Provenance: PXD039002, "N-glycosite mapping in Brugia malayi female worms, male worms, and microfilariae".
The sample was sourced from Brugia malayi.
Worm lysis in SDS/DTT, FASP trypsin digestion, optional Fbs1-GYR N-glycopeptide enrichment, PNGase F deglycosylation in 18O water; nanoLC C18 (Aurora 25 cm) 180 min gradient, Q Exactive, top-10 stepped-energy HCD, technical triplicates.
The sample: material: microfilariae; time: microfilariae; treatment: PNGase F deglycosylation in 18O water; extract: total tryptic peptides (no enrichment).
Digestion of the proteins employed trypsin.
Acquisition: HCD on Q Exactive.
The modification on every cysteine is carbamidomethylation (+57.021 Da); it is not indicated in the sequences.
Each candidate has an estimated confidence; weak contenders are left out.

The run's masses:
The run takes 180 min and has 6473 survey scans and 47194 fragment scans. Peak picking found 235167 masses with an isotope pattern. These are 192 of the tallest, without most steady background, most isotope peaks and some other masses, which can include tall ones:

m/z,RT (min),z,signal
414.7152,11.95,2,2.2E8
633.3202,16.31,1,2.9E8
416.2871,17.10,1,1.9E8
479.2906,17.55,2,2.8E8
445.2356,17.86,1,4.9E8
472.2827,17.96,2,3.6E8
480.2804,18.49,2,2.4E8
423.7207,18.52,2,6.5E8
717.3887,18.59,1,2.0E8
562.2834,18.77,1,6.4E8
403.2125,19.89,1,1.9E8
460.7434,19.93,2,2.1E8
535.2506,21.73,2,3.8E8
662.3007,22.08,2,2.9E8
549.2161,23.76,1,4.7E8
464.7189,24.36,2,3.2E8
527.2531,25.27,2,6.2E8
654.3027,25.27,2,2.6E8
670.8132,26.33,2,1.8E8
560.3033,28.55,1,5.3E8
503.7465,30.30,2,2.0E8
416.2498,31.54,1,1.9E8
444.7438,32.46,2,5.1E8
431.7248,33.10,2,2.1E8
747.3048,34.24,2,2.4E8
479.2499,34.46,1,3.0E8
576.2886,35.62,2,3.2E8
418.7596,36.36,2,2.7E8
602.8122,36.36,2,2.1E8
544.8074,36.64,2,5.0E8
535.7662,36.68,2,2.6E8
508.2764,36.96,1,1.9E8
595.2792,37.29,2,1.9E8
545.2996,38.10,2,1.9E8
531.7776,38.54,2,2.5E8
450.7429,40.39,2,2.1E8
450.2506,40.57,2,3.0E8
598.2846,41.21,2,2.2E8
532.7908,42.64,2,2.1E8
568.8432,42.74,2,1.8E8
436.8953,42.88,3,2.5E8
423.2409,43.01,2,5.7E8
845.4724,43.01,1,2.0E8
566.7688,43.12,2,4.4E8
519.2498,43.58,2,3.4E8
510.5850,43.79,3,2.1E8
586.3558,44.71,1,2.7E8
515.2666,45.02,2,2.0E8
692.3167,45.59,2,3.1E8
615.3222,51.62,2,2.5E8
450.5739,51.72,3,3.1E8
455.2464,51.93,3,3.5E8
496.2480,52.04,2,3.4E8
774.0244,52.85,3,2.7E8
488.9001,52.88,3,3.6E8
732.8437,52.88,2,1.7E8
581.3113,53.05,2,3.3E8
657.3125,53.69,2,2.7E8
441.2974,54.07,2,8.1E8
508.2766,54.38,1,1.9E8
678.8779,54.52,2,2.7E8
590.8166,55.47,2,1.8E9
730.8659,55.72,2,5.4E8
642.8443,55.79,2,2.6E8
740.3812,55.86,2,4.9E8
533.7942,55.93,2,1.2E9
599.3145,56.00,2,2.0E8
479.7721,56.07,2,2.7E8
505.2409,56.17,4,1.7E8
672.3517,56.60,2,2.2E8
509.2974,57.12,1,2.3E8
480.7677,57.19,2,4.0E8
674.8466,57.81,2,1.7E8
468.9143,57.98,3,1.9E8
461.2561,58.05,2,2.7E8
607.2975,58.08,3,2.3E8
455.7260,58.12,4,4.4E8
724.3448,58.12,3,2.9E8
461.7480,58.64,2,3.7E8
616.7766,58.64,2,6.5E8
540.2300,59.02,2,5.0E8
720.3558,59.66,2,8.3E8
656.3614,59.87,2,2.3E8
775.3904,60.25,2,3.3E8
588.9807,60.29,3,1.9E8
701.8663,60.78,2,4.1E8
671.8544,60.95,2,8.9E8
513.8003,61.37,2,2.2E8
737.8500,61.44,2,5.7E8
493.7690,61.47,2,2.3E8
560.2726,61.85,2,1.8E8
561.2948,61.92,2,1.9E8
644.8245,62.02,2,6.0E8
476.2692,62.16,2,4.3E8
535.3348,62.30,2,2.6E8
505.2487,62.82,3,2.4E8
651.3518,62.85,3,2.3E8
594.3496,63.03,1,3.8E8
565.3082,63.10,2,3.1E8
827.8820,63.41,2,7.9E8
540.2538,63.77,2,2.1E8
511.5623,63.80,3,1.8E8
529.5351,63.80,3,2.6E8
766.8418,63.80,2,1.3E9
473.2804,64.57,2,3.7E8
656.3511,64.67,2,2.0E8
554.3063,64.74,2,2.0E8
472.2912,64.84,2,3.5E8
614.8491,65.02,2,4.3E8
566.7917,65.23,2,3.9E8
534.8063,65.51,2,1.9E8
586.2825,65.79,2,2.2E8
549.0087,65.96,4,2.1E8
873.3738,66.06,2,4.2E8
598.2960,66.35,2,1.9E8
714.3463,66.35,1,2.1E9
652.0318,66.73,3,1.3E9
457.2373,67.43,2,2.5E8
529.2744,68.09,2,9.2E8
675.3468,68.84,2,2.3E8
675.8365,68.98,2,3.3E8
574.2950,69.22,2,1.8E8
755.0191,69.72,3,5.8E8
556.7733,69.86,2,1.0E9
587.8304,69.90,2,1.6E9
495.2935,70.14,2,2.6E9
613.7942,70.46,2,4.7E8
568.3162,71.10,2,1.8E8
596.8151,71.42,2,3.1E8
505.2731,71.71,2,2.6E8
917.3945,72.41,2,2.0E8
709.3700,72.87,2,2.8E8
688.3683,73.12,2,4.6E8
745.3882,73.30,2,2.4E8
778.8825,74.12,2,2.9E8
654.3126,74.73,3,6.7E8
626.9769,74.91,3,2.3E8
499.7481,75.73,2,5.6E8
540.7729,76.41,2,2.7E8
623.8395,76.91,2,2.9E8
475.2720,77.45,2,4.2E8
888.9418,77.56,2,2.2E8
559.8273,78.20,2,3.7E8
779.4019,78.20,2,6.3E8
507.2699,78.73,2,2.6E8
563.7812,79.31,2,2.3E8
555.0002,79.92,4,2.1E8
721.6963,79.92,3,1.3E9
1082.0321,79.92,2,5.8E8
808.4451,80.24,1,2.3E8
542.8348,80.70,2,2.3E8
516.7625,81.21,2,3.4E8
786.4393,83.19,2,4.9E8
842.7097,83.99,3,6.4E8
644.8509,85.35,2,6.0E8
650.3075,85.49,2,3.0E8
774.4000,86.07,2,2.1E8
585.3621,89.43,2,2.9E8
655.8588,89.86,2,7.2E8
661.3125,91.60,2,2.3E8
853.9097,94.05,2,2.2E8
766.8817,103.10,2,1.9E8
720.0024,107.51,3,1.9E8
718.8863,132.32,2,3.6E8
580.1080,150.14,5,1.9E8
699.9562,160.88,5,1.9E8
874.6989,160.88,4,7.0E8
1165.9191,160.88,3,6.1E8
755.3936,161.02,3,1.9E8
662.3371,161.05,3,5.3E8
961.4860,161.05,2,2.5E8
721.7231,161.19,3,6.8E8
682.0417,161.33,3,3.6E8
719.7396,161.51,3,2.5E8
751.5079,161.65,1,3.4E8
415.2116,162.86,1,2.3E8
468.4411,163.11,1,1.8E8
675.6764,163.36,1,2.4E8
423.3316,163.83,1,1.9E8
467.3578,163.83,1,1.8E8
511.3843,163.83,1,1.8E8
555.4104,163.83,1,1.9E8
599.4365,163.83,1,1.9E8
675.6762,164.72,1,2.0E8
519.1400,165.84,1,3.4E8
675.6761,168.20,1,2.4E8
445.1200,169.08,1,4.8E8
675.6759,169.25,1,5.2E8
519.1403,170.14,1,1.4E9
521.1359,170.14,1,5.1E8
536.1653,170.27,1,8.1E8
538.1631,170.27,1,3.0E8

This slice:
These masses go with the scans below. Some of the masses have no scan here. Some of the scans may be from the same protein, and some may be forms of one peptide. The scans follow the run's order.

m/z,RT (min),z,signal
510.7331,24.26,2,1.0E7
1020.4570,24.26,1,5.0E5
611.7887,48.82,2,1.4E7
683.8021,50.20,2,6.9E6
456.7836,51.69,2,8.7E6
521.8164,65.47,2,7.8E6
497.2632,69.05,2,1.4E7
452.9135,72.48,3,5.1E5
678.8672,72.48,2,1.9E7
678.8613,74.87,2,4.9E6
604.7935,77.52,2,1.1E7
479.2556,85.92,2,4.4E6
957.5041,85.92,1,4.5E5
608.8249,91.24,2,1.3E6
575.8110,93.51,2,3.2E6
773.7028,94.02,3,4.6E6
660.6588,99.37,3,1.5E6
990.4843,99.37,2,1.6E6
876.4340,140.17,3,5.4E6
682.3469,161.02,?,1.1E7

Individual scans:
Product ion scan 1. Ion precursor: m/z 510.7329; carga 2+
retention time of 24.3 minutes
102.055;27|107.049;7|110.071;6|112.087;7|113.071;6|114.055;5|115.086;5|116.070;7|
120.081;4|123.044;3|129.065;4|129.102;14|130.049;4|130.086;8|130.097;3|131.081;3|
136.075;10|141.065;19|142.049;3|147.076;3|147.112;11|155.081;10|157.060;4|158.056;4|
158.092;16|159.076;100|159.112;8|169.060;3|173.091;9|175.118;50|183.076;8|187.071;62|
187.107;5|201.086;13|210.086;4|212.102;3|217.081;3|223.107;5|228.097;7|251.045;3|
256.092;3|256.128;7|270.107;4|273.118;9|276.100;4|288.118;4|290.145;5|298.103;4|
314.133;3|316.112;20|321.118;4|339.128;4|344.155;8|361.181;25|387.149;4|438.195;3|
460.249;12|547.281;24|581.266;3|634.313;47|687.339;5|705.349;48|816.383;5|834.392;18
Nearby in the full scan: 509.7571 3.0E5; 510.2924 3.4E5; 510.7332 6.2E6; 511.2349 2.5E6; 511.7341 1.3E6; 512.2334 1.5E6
ID: DAEASSVADR, confident, 99%
Protein: Succinate--CoA ligase [ADP-forming] subunit beta, mitochondrial (bma-suca-1, A0A0K0JDI4)
Assigned peaks: 175.118: y1 | 290.145: y2 | 361.181: y3 | 460.249: y4 | 547.281: y5 | 634.313: y6 | 705.349: y7 | 834.392: y8 | 187.071: b2 | 316.112: b3 | 387.149: b4 | 158.092: y1-NH3 | 273.118: y2-NH3 | 344.155: y3-NH3 | 687.339: y7-H2O | 816.383: y8-H2O | 169.060: b2-H2O | 298.103: b3-H2O | 159.076: a2 | 288.118: a3 | 159.112: int(SV-CO) | 173.091: int(AE-CO) | 183.076: int(AE-H2O) | 187.107: int(SV) | 201.086: int(AE) | 102.055: immonium E | 112.087: immonium R-NH3

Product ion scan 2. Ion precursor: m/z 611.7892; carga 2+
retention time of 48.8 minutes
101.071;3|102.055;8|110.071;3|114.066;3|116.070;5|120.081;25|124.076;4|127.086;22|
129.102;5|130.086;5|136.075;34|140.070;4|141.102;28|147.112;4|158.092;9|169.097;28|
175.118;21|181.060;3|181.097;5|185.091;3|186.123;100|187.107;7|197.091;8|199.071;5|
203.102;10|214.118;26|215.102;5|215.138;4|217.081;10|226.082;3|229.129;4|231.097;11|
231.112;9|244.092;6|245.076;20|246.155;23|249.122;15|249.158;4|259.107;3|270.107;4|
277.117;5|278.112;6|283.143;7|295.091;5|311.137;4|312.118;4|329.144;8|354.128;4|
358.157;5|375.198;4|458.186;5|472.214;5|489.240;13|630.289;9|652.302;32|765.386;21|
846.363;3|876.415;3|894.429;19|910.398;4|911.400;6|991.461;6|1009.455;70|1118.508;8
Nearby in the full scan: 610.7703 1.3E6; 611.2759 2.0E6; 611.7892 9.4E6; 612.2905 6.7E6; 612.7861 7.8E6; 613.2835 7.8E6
ID: NVDELYNEAR, confident, 99%
Protein: Succinate--CoA ligase [ADP-forming] subunit beta, mitochondrial (bma-suca-1, A0A0K0JDI4)
Assigned peaks: 175.118: y1 | 246.155: y2 | 375.198: y3 | 489.240: y4 | 652.302: y5 | 765.386: y6 | 894.429: y7 | 1009.455: y8 | 214.118: b2 | 329.144: b3 | 458.186: b4 | 158.092: y1-NH3 | 229.129: y2-NH3 | 472.214: y4-NH3 | 876.415: y7-H2O | 197.091: b2-NH3 | 311.137: b3-H2O | 312.118: b3-NH3 | 186.123: a2 | 187.107: int(VD-CO) | 215.102: int(VD) | 217.081: int(DE-CO) | 226.082: int(NE-H2O) | 244.092: int(NE) | 245.076: int(DE) | 278.112: int(YN) | 358.157: int(DEL) | 102.055: immonium E | 136.075: immonium Y

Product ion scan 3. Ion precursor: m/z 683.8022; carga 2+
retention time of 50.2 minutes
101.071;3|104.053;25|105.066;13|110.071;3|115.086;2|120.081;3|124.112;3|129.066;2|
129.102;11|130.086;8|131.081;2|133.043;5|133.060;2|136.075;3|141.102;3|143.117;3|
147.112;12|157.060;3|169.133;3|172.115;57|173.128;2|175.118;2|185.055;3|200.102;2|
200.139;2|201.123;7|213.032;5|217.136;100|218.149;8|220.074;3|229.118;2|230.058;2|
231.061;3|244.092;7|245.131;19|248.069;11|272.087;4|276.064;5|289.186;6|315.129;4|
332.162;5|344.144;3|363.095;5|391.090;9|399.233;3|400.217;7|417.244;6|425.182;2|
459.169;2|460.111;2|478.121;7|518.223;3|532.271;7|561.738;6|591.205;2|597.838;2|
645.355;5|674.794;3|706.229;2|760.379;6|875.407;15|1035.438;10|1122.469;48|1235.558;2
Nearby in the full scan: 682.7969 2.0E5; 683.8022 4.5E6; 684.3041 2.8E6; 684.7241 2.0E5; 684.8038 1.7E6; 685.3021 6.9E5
ID: MISCDDLDQAAK, confident, 99%
Protein: Succinate--CoA ligase [ADP-forming] subunit beta, mitochondrial (bma-suca-1, A0A0K0JDI4)
Assigned peaks: 147.112: y1 | 218.149: y2 | 289.186: y3 | 417.244: y4 | 532.271: y5 | 645.355: y6 | 760.379: y7 | 875.407: y8 | 1035.438: y9 | 518.223: y9^2+ | 1122.469: y10 | 561.738: y10^2+ | 1235.558: y11 | 245.131: b2 | 332.162: b3 | 129.102: y1-H2O | 130.086: y1-NH3 | 200.139: y2-H2O | 201.123: y2-NH3 | 399.233: y4-H2O | 400.217: y4-NH3 | 217.136: a2 | 674.794: parent-H2O^2+ | 200.102: int(QA) | 220.074: int(SC-CO) | 229.118: int(DL) | 230.058: int(SC-H2O) | 231.061: int(DD) | 244.092: int(DQ) | 248.069: int(SC) | 276.064: int(CD) | 315.129: int(DQA) | 344.144: int(DDL) | 363.095: int(SCD) | 391.090: int(CDD) | 459.169: int(DDLD) | 478.121: int(SCDD) | 101.071: immonium Q | 104.053: immonium M | 133.043: immonium C(cam)

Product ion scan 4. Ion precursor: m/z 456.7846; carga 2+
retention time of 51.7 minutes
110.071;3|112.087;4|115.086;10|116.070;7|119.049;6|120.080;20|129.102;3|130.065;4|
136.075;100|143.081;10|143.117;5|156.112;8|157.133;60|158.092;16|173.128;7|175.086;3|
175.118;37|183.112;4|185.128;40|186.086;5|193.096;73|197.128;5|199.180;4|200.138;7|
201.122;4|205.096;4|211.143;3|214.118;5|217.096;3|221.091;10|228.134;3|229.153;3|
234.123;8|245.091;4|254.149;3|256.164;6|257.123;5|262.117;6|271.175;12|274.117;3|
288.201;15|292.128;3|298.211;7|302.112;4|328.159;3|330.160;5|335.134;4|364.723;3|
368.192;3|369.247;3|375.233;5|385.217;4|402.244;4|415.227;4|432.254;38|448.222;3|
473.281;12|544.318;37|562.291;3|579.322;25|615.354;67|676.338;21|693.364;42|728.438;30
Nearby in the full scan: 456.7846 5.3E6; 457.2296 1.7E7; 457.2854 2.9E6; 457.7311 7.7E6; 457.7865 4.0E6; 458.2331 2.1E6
ID: ALIAAANLR, confident, 99%
Protein: Succinate--CoA ligase [ADP-forming] subunit beta, mitochondrial (bma-suca-1, A0A0K0JDI4)
Assigned peaks: 175.118: y1 | 288.201: y2 | 402.244: y3 | 473.281: y4 | 544.318: y5 | 615.354: y6 | 728.438: y7 | 364.723: y7^2+ | 185.128: b2 | 298.211: b3 | 369.247: b4 | 158.092: y1-NH3 | 271.175: y2-NH3 | 385.217: y3-NH3 | 157.133: a2 | 214.118: int(AAA) | 256.164: int(IAA) | 257.123: int(AAN) | 328.159: int(AAAN) | 112.087: immonium R-NH3
Another precursor seems to contribute: GYNFGSLR, charge 2, m/z 457.23; its peaks: 221.091: b2 | 335.134: b3 | 375.233: y3 | 432.254: y4 | 579.322: y5 | 693.364: y6

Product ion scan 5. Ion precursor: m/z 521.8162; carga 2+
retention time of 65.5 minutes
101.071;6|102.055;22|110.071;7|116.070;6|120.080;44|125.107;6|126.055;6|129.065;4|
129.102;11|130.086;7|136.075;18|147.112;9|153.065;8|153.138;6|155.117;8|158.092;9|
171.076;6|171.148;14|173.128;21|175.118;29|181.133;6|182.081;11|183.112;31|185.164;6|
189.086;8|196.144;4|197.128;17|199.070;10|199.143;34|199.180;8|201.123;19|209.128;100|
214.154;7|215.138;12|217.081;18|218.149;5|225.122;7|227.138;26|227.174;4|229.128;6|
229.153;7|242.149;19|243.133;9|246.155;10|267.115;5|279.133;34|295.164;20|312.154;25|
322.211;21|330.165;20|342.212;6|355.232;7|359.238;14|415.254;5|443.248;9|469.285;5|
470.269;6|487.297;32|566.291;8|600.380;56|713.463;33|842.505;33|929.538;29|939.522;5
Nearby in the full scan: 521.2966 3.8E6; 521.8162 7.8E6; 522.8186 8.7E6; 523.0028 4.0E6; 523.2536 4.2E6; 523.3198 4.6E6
ID: LSEIIQLAR, confident, 99%
Protein: Succinate--CoA ligase [ADP-forming] subunit beta, mitochondrial (bma-suca-1, A0A0K0JDI4)
Assigned peaks: 175.118: y1 | 246.155: y2 | 359.238: y3 | 487.297: y4 | 600.380: y5 | 713.463: y6 | 842.505: y7 | 929.538: y8 | 201.123: b2 | 330.165: b3 | 443.248: b4 | 158.092: y1-NH3 | 229.128: y2-NH3 | 342.212: y3-NH3 | 469.285: y4-H2O | 470.269: y4-NH3 | 183.112: b2-H2O | 312.154: b3-H2O | 173.128: a2 | 415.254: a4 | 355.232: int(IIQ) | 101.071: immonium Q | 102.055: immonium E

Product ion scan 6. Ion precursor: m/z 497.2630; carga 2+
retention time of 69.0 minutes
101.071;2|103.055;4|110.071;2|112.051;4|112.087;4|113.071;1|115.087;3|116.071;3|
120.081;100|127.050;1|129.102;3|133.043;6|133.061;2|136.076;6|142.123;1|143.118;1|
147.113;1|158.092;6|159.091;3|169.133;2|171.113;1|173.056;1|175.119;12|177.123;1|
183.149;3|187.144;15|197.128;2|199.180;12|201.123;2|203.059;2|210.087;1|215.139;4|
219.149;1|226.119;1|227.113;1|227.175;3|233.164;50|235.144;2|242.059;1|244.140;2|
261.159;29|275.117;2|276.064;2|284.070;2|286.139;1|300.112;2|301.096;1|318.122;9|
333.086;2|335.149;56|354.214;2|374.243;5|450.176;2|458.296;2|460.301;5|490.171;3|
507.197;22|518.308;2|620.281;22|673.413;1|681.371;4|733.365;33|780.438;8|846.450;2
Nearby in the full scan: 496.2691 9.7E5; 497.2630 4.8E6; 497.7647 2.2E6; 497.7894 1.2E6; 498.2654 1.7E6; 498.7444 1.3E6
ID: FLLIGDCR, confident, 99%
Protein: BMA-CLC-5 (bma-clc-5, A0A0H5S3A9)
Assigned peaks: 175.119: y1 | 335.149: y2 | 450.176: y3 | 507.197: y4 | 620.281: y5 | 733.365: y6 | 846.450: y7 | 261.159: b2 | 374.243: b3 | 158.092: y1-NH3 | 318.122: y2-NH3 | 490.171: y4-NH3 | 233.164: a2 | 143.118: int(IG-CO) | 171.113: int(IG) | 173.056: int(GD) | 199.180: int(LL-CO) | 227.175: int(LL) | 276.064: int(DC) | 286.139: int(IGD) | 333.086: int(GDC) | 112.087: immonium R-NH3 | 120.081: immonium F | 133.043: immonium C(cam)

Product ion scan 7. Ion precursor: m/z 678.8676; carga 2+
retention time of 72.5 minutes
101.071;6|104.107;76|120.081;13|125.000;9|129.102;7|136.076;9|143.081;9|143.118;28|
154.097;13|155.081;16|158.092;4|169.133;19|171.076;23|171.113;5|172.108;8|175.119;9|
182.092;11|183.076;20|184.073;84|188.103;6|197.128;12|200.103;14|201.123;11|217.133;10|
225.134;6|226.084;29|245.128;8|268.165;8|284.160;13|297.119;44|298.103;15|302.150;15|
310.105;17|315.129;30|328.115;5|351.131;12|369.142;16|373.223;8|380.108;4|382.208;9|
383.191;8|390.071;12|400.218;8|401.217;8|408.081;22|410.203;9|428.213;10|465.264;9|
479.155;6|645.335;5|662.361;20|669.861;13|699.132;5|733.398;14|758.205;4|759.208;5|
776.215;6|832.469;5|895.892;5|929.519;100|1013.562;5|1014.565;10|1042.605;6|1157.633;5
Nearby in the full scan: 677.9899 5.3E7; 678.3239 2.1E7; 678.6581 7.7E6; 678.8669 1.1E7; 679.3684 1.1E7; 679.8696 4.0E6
ID: QADIPVAPFGVSR, confident, 99%
Protein: Succinate--CoA ligase [ADP-forming] subunit beta, mitochondrial (bma-suca-1, A0A0K0JDI4)
Assigned peaks: 175.119: y1 | 662.361: y6 | 733.398: y7 | 832.469: y8 | 929.519: y9 | 465.264: y9^2+ | 1042.605: y10 | 1157.633: y11 | 200.103: b2 | 315.129: b3 | 428.213: b4 | 158.092: y1-NH3 | 245.128: y2-NH3 | 401.217: y4-NH3 | 645.335: y6-NH3 | 182.092: b2-H2O | 183.076: b2-NH3 | 297.119: b3-H2O | 298.103: b3-NH3 | 410.203: b4-H2O | 101.071: a1 | 172.108: a2 | 400.218: a4 | 669.861: parent-H2O^2+ | 143.118: int(VA-CO) | 169.133: int(PV-CO) | 171.113: int(VA) | 197.128: int(PV) | 268.165: int(PVA) | 302.150: int(PFG) | 120.081: immonium F

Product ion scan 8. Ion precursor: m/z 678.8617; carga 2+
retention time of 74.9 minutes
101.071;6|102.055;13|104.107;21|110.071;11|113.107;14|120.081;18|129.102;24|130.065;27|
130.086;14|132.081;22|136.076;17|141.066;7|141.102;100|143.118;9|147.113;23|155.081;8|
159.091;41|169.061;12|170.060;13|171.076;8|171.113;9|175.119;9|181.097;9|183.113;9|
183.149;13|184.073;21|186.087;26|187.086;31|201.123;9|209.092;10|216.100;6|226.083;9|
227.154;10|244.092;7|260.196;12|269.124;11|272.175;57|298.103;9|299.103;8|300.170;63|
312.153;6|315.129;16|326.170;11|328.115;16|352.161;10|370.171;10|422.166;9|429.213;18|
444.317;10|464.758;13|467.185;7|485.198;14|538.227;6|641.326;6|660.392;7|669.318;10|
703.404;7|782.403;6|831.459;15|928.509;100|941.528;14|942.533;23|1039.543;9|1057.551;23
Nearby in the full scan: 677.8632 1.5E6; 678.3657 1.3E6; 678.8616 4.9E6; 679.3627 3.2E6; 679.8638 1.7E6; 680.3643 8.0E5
ID: LWEPGNTDALIK, confident, 99%
Protein: BMA-CASH-1 (Bma-cash-1, A0A0H5SKR8)
Assigned peaks: 147.113: y1 | 260.196: y2 | 444.317: y4 | 660.392: y6 | 831.459: y8 | 928.509: y9 | 464.758: y9^2+ | 1057.551: y10 | 300.170: b2 | 429.213: b3 | 129.102: y1-H2O | 130.086: y1-NH3 | 1039.543: y10-H2O | 272.175: a2 | 269.124: int(PGN) | 370.171: int(PGNT) | 485.198: int(PGNTD) | 102.055: immonium E | 159.091: immonium W

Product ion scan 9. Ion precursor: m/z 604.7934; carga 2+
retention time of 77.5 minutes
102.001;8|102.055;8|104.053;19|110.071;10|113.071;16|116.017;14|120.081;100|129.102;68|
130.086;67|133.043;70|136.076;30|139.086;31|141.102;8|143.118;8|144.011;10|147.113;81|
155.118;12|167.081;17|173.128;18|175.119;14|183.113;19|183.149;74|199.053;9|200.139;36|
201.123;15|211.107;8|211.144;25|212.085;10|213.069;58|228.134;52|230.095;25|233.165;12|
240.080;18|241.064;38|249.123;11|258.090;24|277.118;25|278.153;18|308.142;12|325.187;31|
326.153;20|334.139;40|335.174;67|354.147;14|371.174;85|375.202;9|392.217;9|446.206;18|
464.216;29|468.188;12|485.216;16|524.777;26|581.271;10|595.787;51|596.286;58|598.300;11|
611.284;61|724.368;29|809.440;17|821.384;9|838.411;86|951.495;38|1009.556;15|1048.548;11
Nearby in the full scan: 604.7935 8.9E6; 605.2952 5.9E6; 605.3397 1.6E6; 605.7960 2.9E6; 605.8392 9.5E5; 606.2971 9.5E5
ID: CPINIFEGMK, confident, 99%
Protein: Succinate--CoA ligase [ADP-forming] subunit beta, mitochondrial (bma-suca-1, A0A0K0JDI4)
Assigned peaks: 147.113: y1 | 278.153: y2 | 335.174: y3 | 464.216: y4 | 611.284: y5 | 724.368: y6 | 838.411: y7 | 951.495: y8 | 1048.548: y9 | 524.777: y9^2+ | 258.090: b2 | 371.174: b3 | 485.216: b4 | 598.300: b5 | 129.102: y1-H2O | 130.086: y1-NH3 | 446.206: y4-H2O | 821.384: y7-NH3 | 240.080: b2-H2O | 468.188: b4-NH3 | 581.271: b5-NH3 | 133.043: a1 | 230.095: a2 | 595.787: parent-H2O^2+ | 183.149: int(PI-CO) | 200.139: int(IN-CO) | 211.144: int(PI) | 228.134: int(IN) | 249.123: int(FE-CO) | 277.118: int(FE) | 325.187: int(PIN) | 334.139: int(FEG) | 375.202: int(NIF) | 102.055: immonium E | 104.053: immonium M | 120.081: immonium F | 596.286: parent-H2O^2+ isotope

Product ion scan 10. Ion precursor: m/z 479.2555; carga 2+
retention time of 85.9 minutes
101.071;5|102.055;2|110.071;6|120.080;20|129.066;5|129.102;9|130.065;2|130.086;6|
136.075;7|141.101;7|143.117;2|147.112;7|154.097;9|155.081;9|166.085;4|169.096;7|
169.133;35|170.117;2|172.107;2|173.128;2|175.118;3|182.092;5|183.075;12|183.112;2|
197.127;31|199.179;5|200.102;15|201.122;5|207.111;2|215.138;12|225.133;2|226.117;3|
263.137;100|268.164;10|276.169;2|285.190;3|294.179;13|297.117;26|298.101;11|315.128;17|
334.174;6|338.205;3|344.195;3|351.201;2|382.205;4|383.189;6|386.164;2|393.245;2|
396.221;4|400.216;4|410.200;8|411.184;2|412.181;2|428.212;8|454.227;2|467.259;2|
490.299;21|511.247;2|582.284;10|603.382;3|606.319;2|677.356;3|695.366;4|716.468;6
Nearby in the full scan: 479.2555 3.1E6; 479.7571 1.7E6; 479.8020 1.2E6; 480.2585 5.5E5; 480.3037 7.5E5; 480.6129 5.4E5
Compared with scan 7, the neutral mass is about 399.22 Da lighter. The peaks in common include that scan's b2, b3 and b4. Moved by the same mass: scan 7's y6 to 263.137 (y2 here), y7 to 334.174 (y3 here).
ID: QADIPVAPF, confident, 99%
Protein: Succinate--CoA ligase [ADP-forming] subunit beta, mitochondrial (bma-suca-1, A0A0K0JDI4)
Assigned peaks: 166.085: y1 | 263.137: y2 | 334.174: y3 | 200.102: b2 | 315.128: b3 | 428.212: b4 | 695.366: b7 | 182.092: b2-H2O | 183.075: b2-NH3 | 297.117: b3-H2O | 298.101: b3-NH3 | 410.200: b4-H2O | 411.184: b4-NH3 | 606.319: b6-H2O | 677.356: b7-H2O | 101.071: a1 | 172.107: a2 | 400.216: a4 | 141.101: int(AP-CO) | 169.096: int(AP) | 169.133: int(PV-CO) | 197.127: int(PV) | 268.164: int(PVA) | 120.080: immonium F

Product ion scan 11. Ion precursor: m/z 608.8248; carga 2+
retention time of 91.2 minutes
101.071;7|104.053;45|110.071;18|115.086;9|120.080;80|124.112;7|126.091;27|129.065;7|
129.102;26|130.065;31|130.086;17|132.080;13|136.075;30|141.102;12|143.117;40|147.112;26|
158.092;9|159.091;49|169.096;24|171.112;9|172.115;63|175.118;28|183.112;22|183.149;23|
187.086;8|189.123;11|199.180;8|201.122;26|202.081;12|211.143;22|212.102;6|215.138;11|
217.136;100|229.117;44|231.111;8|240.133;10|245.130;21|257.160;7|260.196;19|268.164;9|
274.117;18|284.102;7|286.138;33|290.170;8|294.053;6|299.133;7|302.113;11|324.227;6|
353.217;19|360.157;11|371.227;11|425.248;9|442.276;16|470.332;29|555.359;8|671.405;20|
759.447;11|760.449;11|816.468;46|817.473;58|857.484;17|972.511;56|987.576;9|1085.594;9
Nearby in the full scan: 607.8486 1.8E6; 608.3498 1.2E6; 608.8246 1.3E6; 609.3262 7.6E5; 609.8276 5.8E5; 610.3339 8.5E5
ID: MLDWSNPLLK, confident, 99%
Protein: BMA-CLC-5 (bma-clc-5, A0A0H5S3A9)
Assigned peaks: 147.112: y1 | 260.196: y2 | 470.332: y4 | 671.405: y6 | 857.484: y7 | 972.511: y8 | 1085.594: y9 | 245.130: b2 | 360.157: b3 | 129.102: y1-H2O | 130.086: y1-NH3 | 217.136: a2 | 299.133: int(SNP) | 324.227: int(PLL) | 104.053: immonium M | 159.091: immonium W
Another precursor seems to contribute: LDGIGGFLPAVR, charge 2, m/z 607.85; its peaks: 175.118: y1 | 229.117: b2 | 286.138: b3 | 442.276: y4 | 555.359: y5 | 759.447: y7 | 816.468: y8

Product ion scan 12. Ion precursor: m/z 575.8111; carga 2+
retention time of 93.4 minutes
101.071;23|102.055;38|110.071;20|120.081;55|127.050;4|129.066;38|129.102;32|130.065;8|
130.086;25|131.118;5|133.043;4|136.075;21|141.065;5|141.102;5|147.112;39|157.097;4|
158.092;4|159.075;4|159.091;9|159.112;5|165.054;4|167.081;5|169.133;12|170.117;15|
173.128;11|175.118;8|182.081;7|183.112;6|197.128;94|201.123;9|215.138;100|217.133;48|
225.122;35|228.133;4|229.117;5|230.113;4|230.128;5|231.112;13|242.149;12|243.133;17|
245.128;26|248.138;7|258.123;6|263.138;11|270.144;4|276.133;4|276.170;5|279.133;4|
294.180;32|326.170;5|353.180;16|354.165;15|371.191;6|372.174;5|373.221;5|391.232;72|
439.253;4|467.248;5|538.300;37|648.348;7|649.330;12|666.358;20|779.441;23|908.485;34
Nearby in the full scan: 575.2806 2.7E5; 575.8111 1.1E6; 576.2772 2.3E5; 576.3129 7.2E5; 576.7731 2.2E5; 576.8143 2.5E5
ID: EIEIQFPFK, confident, 99%
Protein: Galectin (Bm2916, A0A0K0J811)
Assigned peaks: 147.112: y1 | 294.180: y2 | 391.232: y3 | 538.300: y4 | 666.358: y5 | 779.441: y6 | 908.485: y7 | 243.133: b2 | 372.174: b3 | 129.102: y1-H2O | 130.086: y1-NH3 | 276.170: y2-H2O | 373.221: y3-H2O | 649.330: y5-NH3 | 225.122: b2-H2O | 354.165: b3-H2O | 467.248: b4-H2O | 102.055: a1 | 215.138: a2 | 217.133: int(FP-CO) | 242.149: int(IQ) | 245.128: int(FP) | 248.138: int(QF-CO) | 276.133: int(QF) | 353.180: int(EIQ-H2O) | 371.191: int(EIQ) | 101.071: immonium Q | 120.081: immonium F

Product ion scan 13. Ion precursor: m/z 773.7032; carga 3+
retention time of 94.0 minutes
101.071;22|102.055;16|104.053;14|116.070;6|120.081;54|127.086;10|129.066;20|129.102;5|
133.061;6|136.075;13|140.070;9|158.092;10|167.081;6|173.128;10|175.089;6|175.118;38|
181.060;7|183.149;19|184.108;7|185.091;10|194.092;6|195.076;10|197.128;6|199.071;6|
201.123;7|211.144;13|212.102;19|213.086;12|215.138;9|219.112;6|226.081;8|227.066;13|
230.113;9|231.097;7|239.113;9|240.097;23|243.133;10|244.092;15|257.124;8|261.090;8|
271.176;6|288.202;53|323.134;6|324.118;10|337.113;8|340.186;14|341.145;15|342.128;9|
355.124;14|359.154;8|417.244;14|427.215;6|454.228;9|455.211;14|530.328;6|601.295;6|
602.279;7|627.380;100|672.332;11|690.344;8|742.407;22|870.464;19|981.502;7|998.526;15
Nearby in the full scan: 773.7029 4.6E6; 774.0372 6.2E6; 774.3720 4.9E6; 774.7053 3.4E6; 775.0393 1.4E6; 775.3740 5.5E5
ID: QTELFAMEDQQQQDPLELR, confident, 99%
Protein: Succinate--CoA ligase [ADP-forming] subunit beta, mitochondrial (bma-suca-1, A0A0K0JDI4)
Assigned peaks: 175.118: y1 | 288.202: y2 | 417.244: y3 | 530.328: y4 | 627.380: y5 | 742.407: y6 | 870.464: y7 | 998.526: y8 | 230.113: b2 | 359.154: b3 | 690.344: b6 | 158.092: y1-NH3 | 271.176: y2-NH3 | 981.502: y8-NH3 | 212.102: b2-H2O | 213.086: b2-NH3 | 341.145: b3-H2O | 342.128: b3-NH3 | 454.228: b4-H2O | 455.211: b4-NH3 | 601.295: b5-H2O | 602.279: b5-NH3 | 672.332: b6-H2O | 101.071: a1 | 183.149: int(PL-CO) | 211.144: int(PL) | 215.138: int(EL-CO) | 219.112: int(FA) | 231.097: int(TE) | 243.133: int(EL) | 244.092: int(DQ) | 257.124: int(QQ) | 261.090: int(ME) | 340.186: int(PLE) | 102.055: immonium E | 104.053: immonium M | 120.081: immonium F

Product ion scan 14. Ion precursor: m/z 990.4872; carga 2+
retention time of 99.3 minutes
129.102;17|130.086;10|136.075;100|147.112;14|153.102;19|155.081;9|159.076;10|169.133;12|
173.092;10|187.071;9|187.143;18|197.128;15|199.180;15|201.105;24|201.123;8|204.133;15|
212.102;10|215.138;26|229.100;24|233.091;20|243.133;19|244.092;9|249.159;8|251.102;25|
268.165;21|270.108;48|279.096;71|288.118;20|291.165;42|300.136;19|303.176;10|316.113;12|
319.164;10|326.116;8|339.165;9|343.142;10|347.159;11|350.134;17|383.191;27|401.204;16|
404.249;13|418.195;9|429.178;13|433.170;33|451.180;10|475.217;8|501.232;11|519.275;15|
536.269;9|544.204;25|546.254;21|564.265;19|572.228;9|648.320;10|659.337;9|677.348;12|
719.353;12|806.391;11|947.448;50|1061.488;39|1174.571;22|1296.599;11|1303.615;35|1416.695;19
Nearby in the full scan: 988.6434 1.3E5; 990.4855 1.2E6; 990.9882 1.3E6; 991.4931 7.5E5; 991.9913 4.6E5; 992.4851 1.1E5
ID: YDATLIEINPMAEDISGK, confident, 99%
Protein: Succinate--CoA ligase [ADP-forming] subunit beta, mitochondrial (bma-suca-1, A0A0K0JDI4)
Assigned peaks: 147.112: y1 | 204.133: y2 | 291.165: y3 | 404.249: y4 | 519.275: y5 | 648.320: y6 | 719.353: y7 | 947.448: y9 | 1061.488: y10 | 1174.571: y11 | 1303.615: y12 | 1416.695: y13 | 279.096: b2 | 350.134: b3 | 451.180: b4 | 564.265: b5 | 677.348: b6 | 806.391: b7 | 129.102: y1-H2O | 130.086: y1-NH3 | 433.170: b4-H2O | 546.254: b5-H2O | 659.337: b6-H2O | 251.102: a2 | 536.269: a5 | 155.081: int(AT-H2O) | 159.076: int(DA-CO) | 173.092: int(AT) | 187.071: int(DA) | 187.143: int(TL-CO) | 197.128: int(TL-H2O) | 201.105: int(PM-CO) | 201.123: int(IS) | 212.102: int(NP) | 215.138: int(TL) | 229.100: int(PM) | 243.133: int(IE) | 270.108: int(DAT-H2O) | 288.118: int(DAT) | 300.136: int(PMA) | 316.113: int(AED) | 343.142: int(NPM) | 401.204: int(DATL) | 429.178: int(PMAE) | 544.204: int(PMAED) | 136.075: immonium Y

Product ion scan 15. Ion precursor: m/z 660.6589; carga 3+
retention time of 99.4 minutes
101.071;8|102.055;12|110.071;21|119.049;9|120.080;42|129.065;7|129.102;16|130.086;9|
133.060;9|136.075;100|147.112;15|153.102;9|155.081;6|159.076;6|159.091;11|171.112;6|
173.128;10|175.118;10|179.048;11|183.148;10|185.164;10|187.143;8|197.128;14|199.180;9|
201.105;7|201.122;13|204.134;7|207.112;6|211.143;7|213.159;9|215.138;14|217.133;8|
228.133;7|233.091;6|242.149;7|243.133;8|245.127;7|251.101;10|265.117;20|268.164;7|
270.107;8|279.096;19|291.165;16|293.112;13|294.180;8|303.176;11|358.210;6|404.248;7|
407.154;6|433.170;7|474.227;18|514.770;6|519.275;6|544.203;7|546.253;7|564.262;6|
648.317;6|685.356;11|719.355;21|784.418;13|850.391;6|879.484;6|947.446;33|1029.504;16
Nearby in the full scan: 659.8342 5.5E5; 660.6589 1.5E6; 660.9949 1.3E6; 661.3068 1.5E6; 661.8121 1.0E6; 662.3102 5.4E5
The same neutral mass as scan 14, at another charge and at about the same time. Recurring here: that scan's y1, y2, y3, y4, y5, y6, y7 and y9.
ID: YDATLIEINPMAEDISGK, confident, 99%
Protein: Succinate--CoA ligase [ADP-forming] subunit beta, mitochondrial (bma-suca-1, A0A0K0JDI4)
Assigned peaks: 147.112: y1 | 204.134: y2 | 291.165: y3 | 404.248: y4 | 519.275: y5 | 648.317: y6 | 719.355: y7 | 850.391: y8 | 947.446: y9 | 474.227: y9^2+ | 279.096: b2 | 564.262: b5 | 129.102: y1-H2O | 130.086: y1-NH3 | 433.170: b4-H2O | 546.253: b5-H2O | 251.101: a2 | 544.203: int(PMAED) | 102.055: immonium E | 136.075: immonium Y
Another precursor seems to contribute: YENMVYDIFK, charge 2, m/z 661.31; its peaks: 293.112: b2 | 294.180: y2 | 407.154: b3 | 685.356: y5 | 784.418: y6 | 1029.504: y8

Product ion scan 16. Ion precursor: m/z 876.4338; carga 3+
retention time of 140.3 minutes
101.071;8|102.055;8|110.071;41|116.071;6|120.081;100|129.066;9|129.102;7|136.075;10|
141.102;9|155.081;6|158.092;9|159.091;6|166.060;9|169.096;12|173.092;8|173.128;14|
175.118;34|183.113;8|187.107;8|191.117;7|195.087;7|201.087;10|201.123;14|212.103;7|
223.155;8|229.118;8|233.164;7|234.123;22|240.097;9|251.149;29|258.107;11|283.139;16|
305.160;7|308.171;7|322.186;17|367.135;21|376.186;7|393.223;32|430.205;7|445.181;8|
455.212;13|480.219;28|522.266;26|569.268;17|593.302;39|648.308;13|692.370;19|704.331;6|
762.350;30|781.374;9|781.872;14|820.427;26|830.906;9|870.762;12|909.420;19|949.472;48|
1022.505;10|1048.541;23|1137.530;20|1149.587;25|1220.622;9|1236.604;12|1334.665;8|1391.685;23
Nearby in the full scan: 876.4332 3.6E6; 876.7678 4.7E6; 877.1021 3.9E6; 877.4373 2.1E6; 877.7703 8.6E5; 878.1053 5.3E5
ID: LHGGDPANFLDVGGGATVEQVAEAFR, confident, 99%
Protein: Succinate--CoA ligase [ADP-forming] subunit beta, mitochondrial (bma-suca-1, A0A0K0JDI4)
Assigned peaks: 175.118: y1 | 322.186: y2 | 393.223: y3 | 522.266: y4 | 593.302: y5 | 692.370: y6 | 820.427: y7 | 949.472: y8 | 1048.541: y9 | 1149.587: y10 | 1220.622: y11 | 1334.665: y13 | 1391.685: y14 | 251.149: b2 | 308.171: b3 | 480.219: b5 | 648.308: b7 | 762.350: b8 | 909.420: b9 | 455.212: b9^2+ | 1022.505: b10 | 1137.530: b11 | 569.268: b11^2+ | 1236.604: b12 | 704.331: b15^2+ | 158.092: y1-NH3 | 305.160: y2-NH3 | 781.374: b17-H2O^2+ | 830.906: b18-H2O^2+ | 223.155: a2 | 870.762: parent-NH3^3+ | 129.066: int(GA) | 141.102: int(PA-CO) | 155.081: int(AT-H2O) | 169.096: int(PA) | 173.092: int(AT) | 173.128: int(TV-CO) | 183.113: int(TV-H2O) | 195.087: int(HG) | 201.087: int(AE) | 201.123: int(TV) | 229.118: int(LD) | 240.097: int(EQ-H2O) | 258.107: int(EQ) | 283.139: int(PAN) | 367.135: int(HGGD) | 376.186: int(FLD) | 430.205: int(PANF) | 101.071: immonium Q | 102.055: immonium E | 110.071: immonium H | 120.081: immonium F | 781.872: b17-H2O^2+ isotope

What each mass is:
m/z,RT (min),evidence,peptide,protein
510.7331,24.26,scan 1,DAEASSVADR,bma-suca-1
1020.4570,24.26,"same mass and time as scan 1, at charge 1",DAEASSVADR,bma-suca-1
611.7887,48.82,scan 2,NVDELYNEAR,bma-suca-1
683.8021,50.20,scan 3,MISCDDLDQAAK,bma-suca-1
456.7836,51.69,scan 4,ALIAAANLR,bma-suca-1
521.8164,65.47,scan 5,LSEIIQLAR,bma-suca-1
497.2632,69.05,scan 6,FLLIGDCR,bma-clc-5
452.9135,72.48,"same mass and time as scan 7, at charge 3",QADIPVAPFGVSR,bma-suca-1
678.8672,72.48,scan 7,QADIPVAPFGVSR,bma-suca-1
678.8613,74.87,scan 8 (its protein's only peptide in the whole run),LWEPGNTDALIK,Bma-cash-1 (rests on one peptide)
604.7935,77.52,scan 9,CPINIFEGMK,bma-suca-1
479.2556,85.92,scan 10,QADIPVAPF,bma-suca-1
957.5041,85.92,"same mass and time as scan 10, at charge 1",QADIPVAPF,bma-suca-1
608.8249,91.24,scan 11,MLDWSNPLLK,bma-clc-5
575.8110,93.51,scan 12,EIEIQFPFK,Galectin (A0A0K0J811)
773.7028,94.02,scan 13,QTELFAMEDQQQQDPLELR,bma-suca-1
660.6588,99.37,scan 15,YDATLIEINPMAEDISGK,bma-suca-1
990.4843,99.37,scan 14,YDATLIEINPMAEDISGK,bma-suca-1
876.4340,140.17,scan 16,LHGGDPANFLDVGGGATVEQVAEAFR,bma-suca-1
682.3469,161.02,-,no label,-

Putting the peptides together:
- Scans 1, 2, 3, 4, 5, 7, 9, 10, 13, 14, 15 and 16: 11 peptides of Succinate--CoA ligase [ADP-forming] subunit beta, mitochondrial (bma-suca-1, A0A0K0JDI4). These scans cover residues 36-58, 176-195, 220-237, 255-273, 307-332, 389-409 and 414-422 of its 434 residues.
- Scans 6 and 11: 2 peptides of BMA-CLC-5 (bma-clc-5, A0A0H5S3A9). These scans cover residues 1-10 and 81-88 of its 296 residues.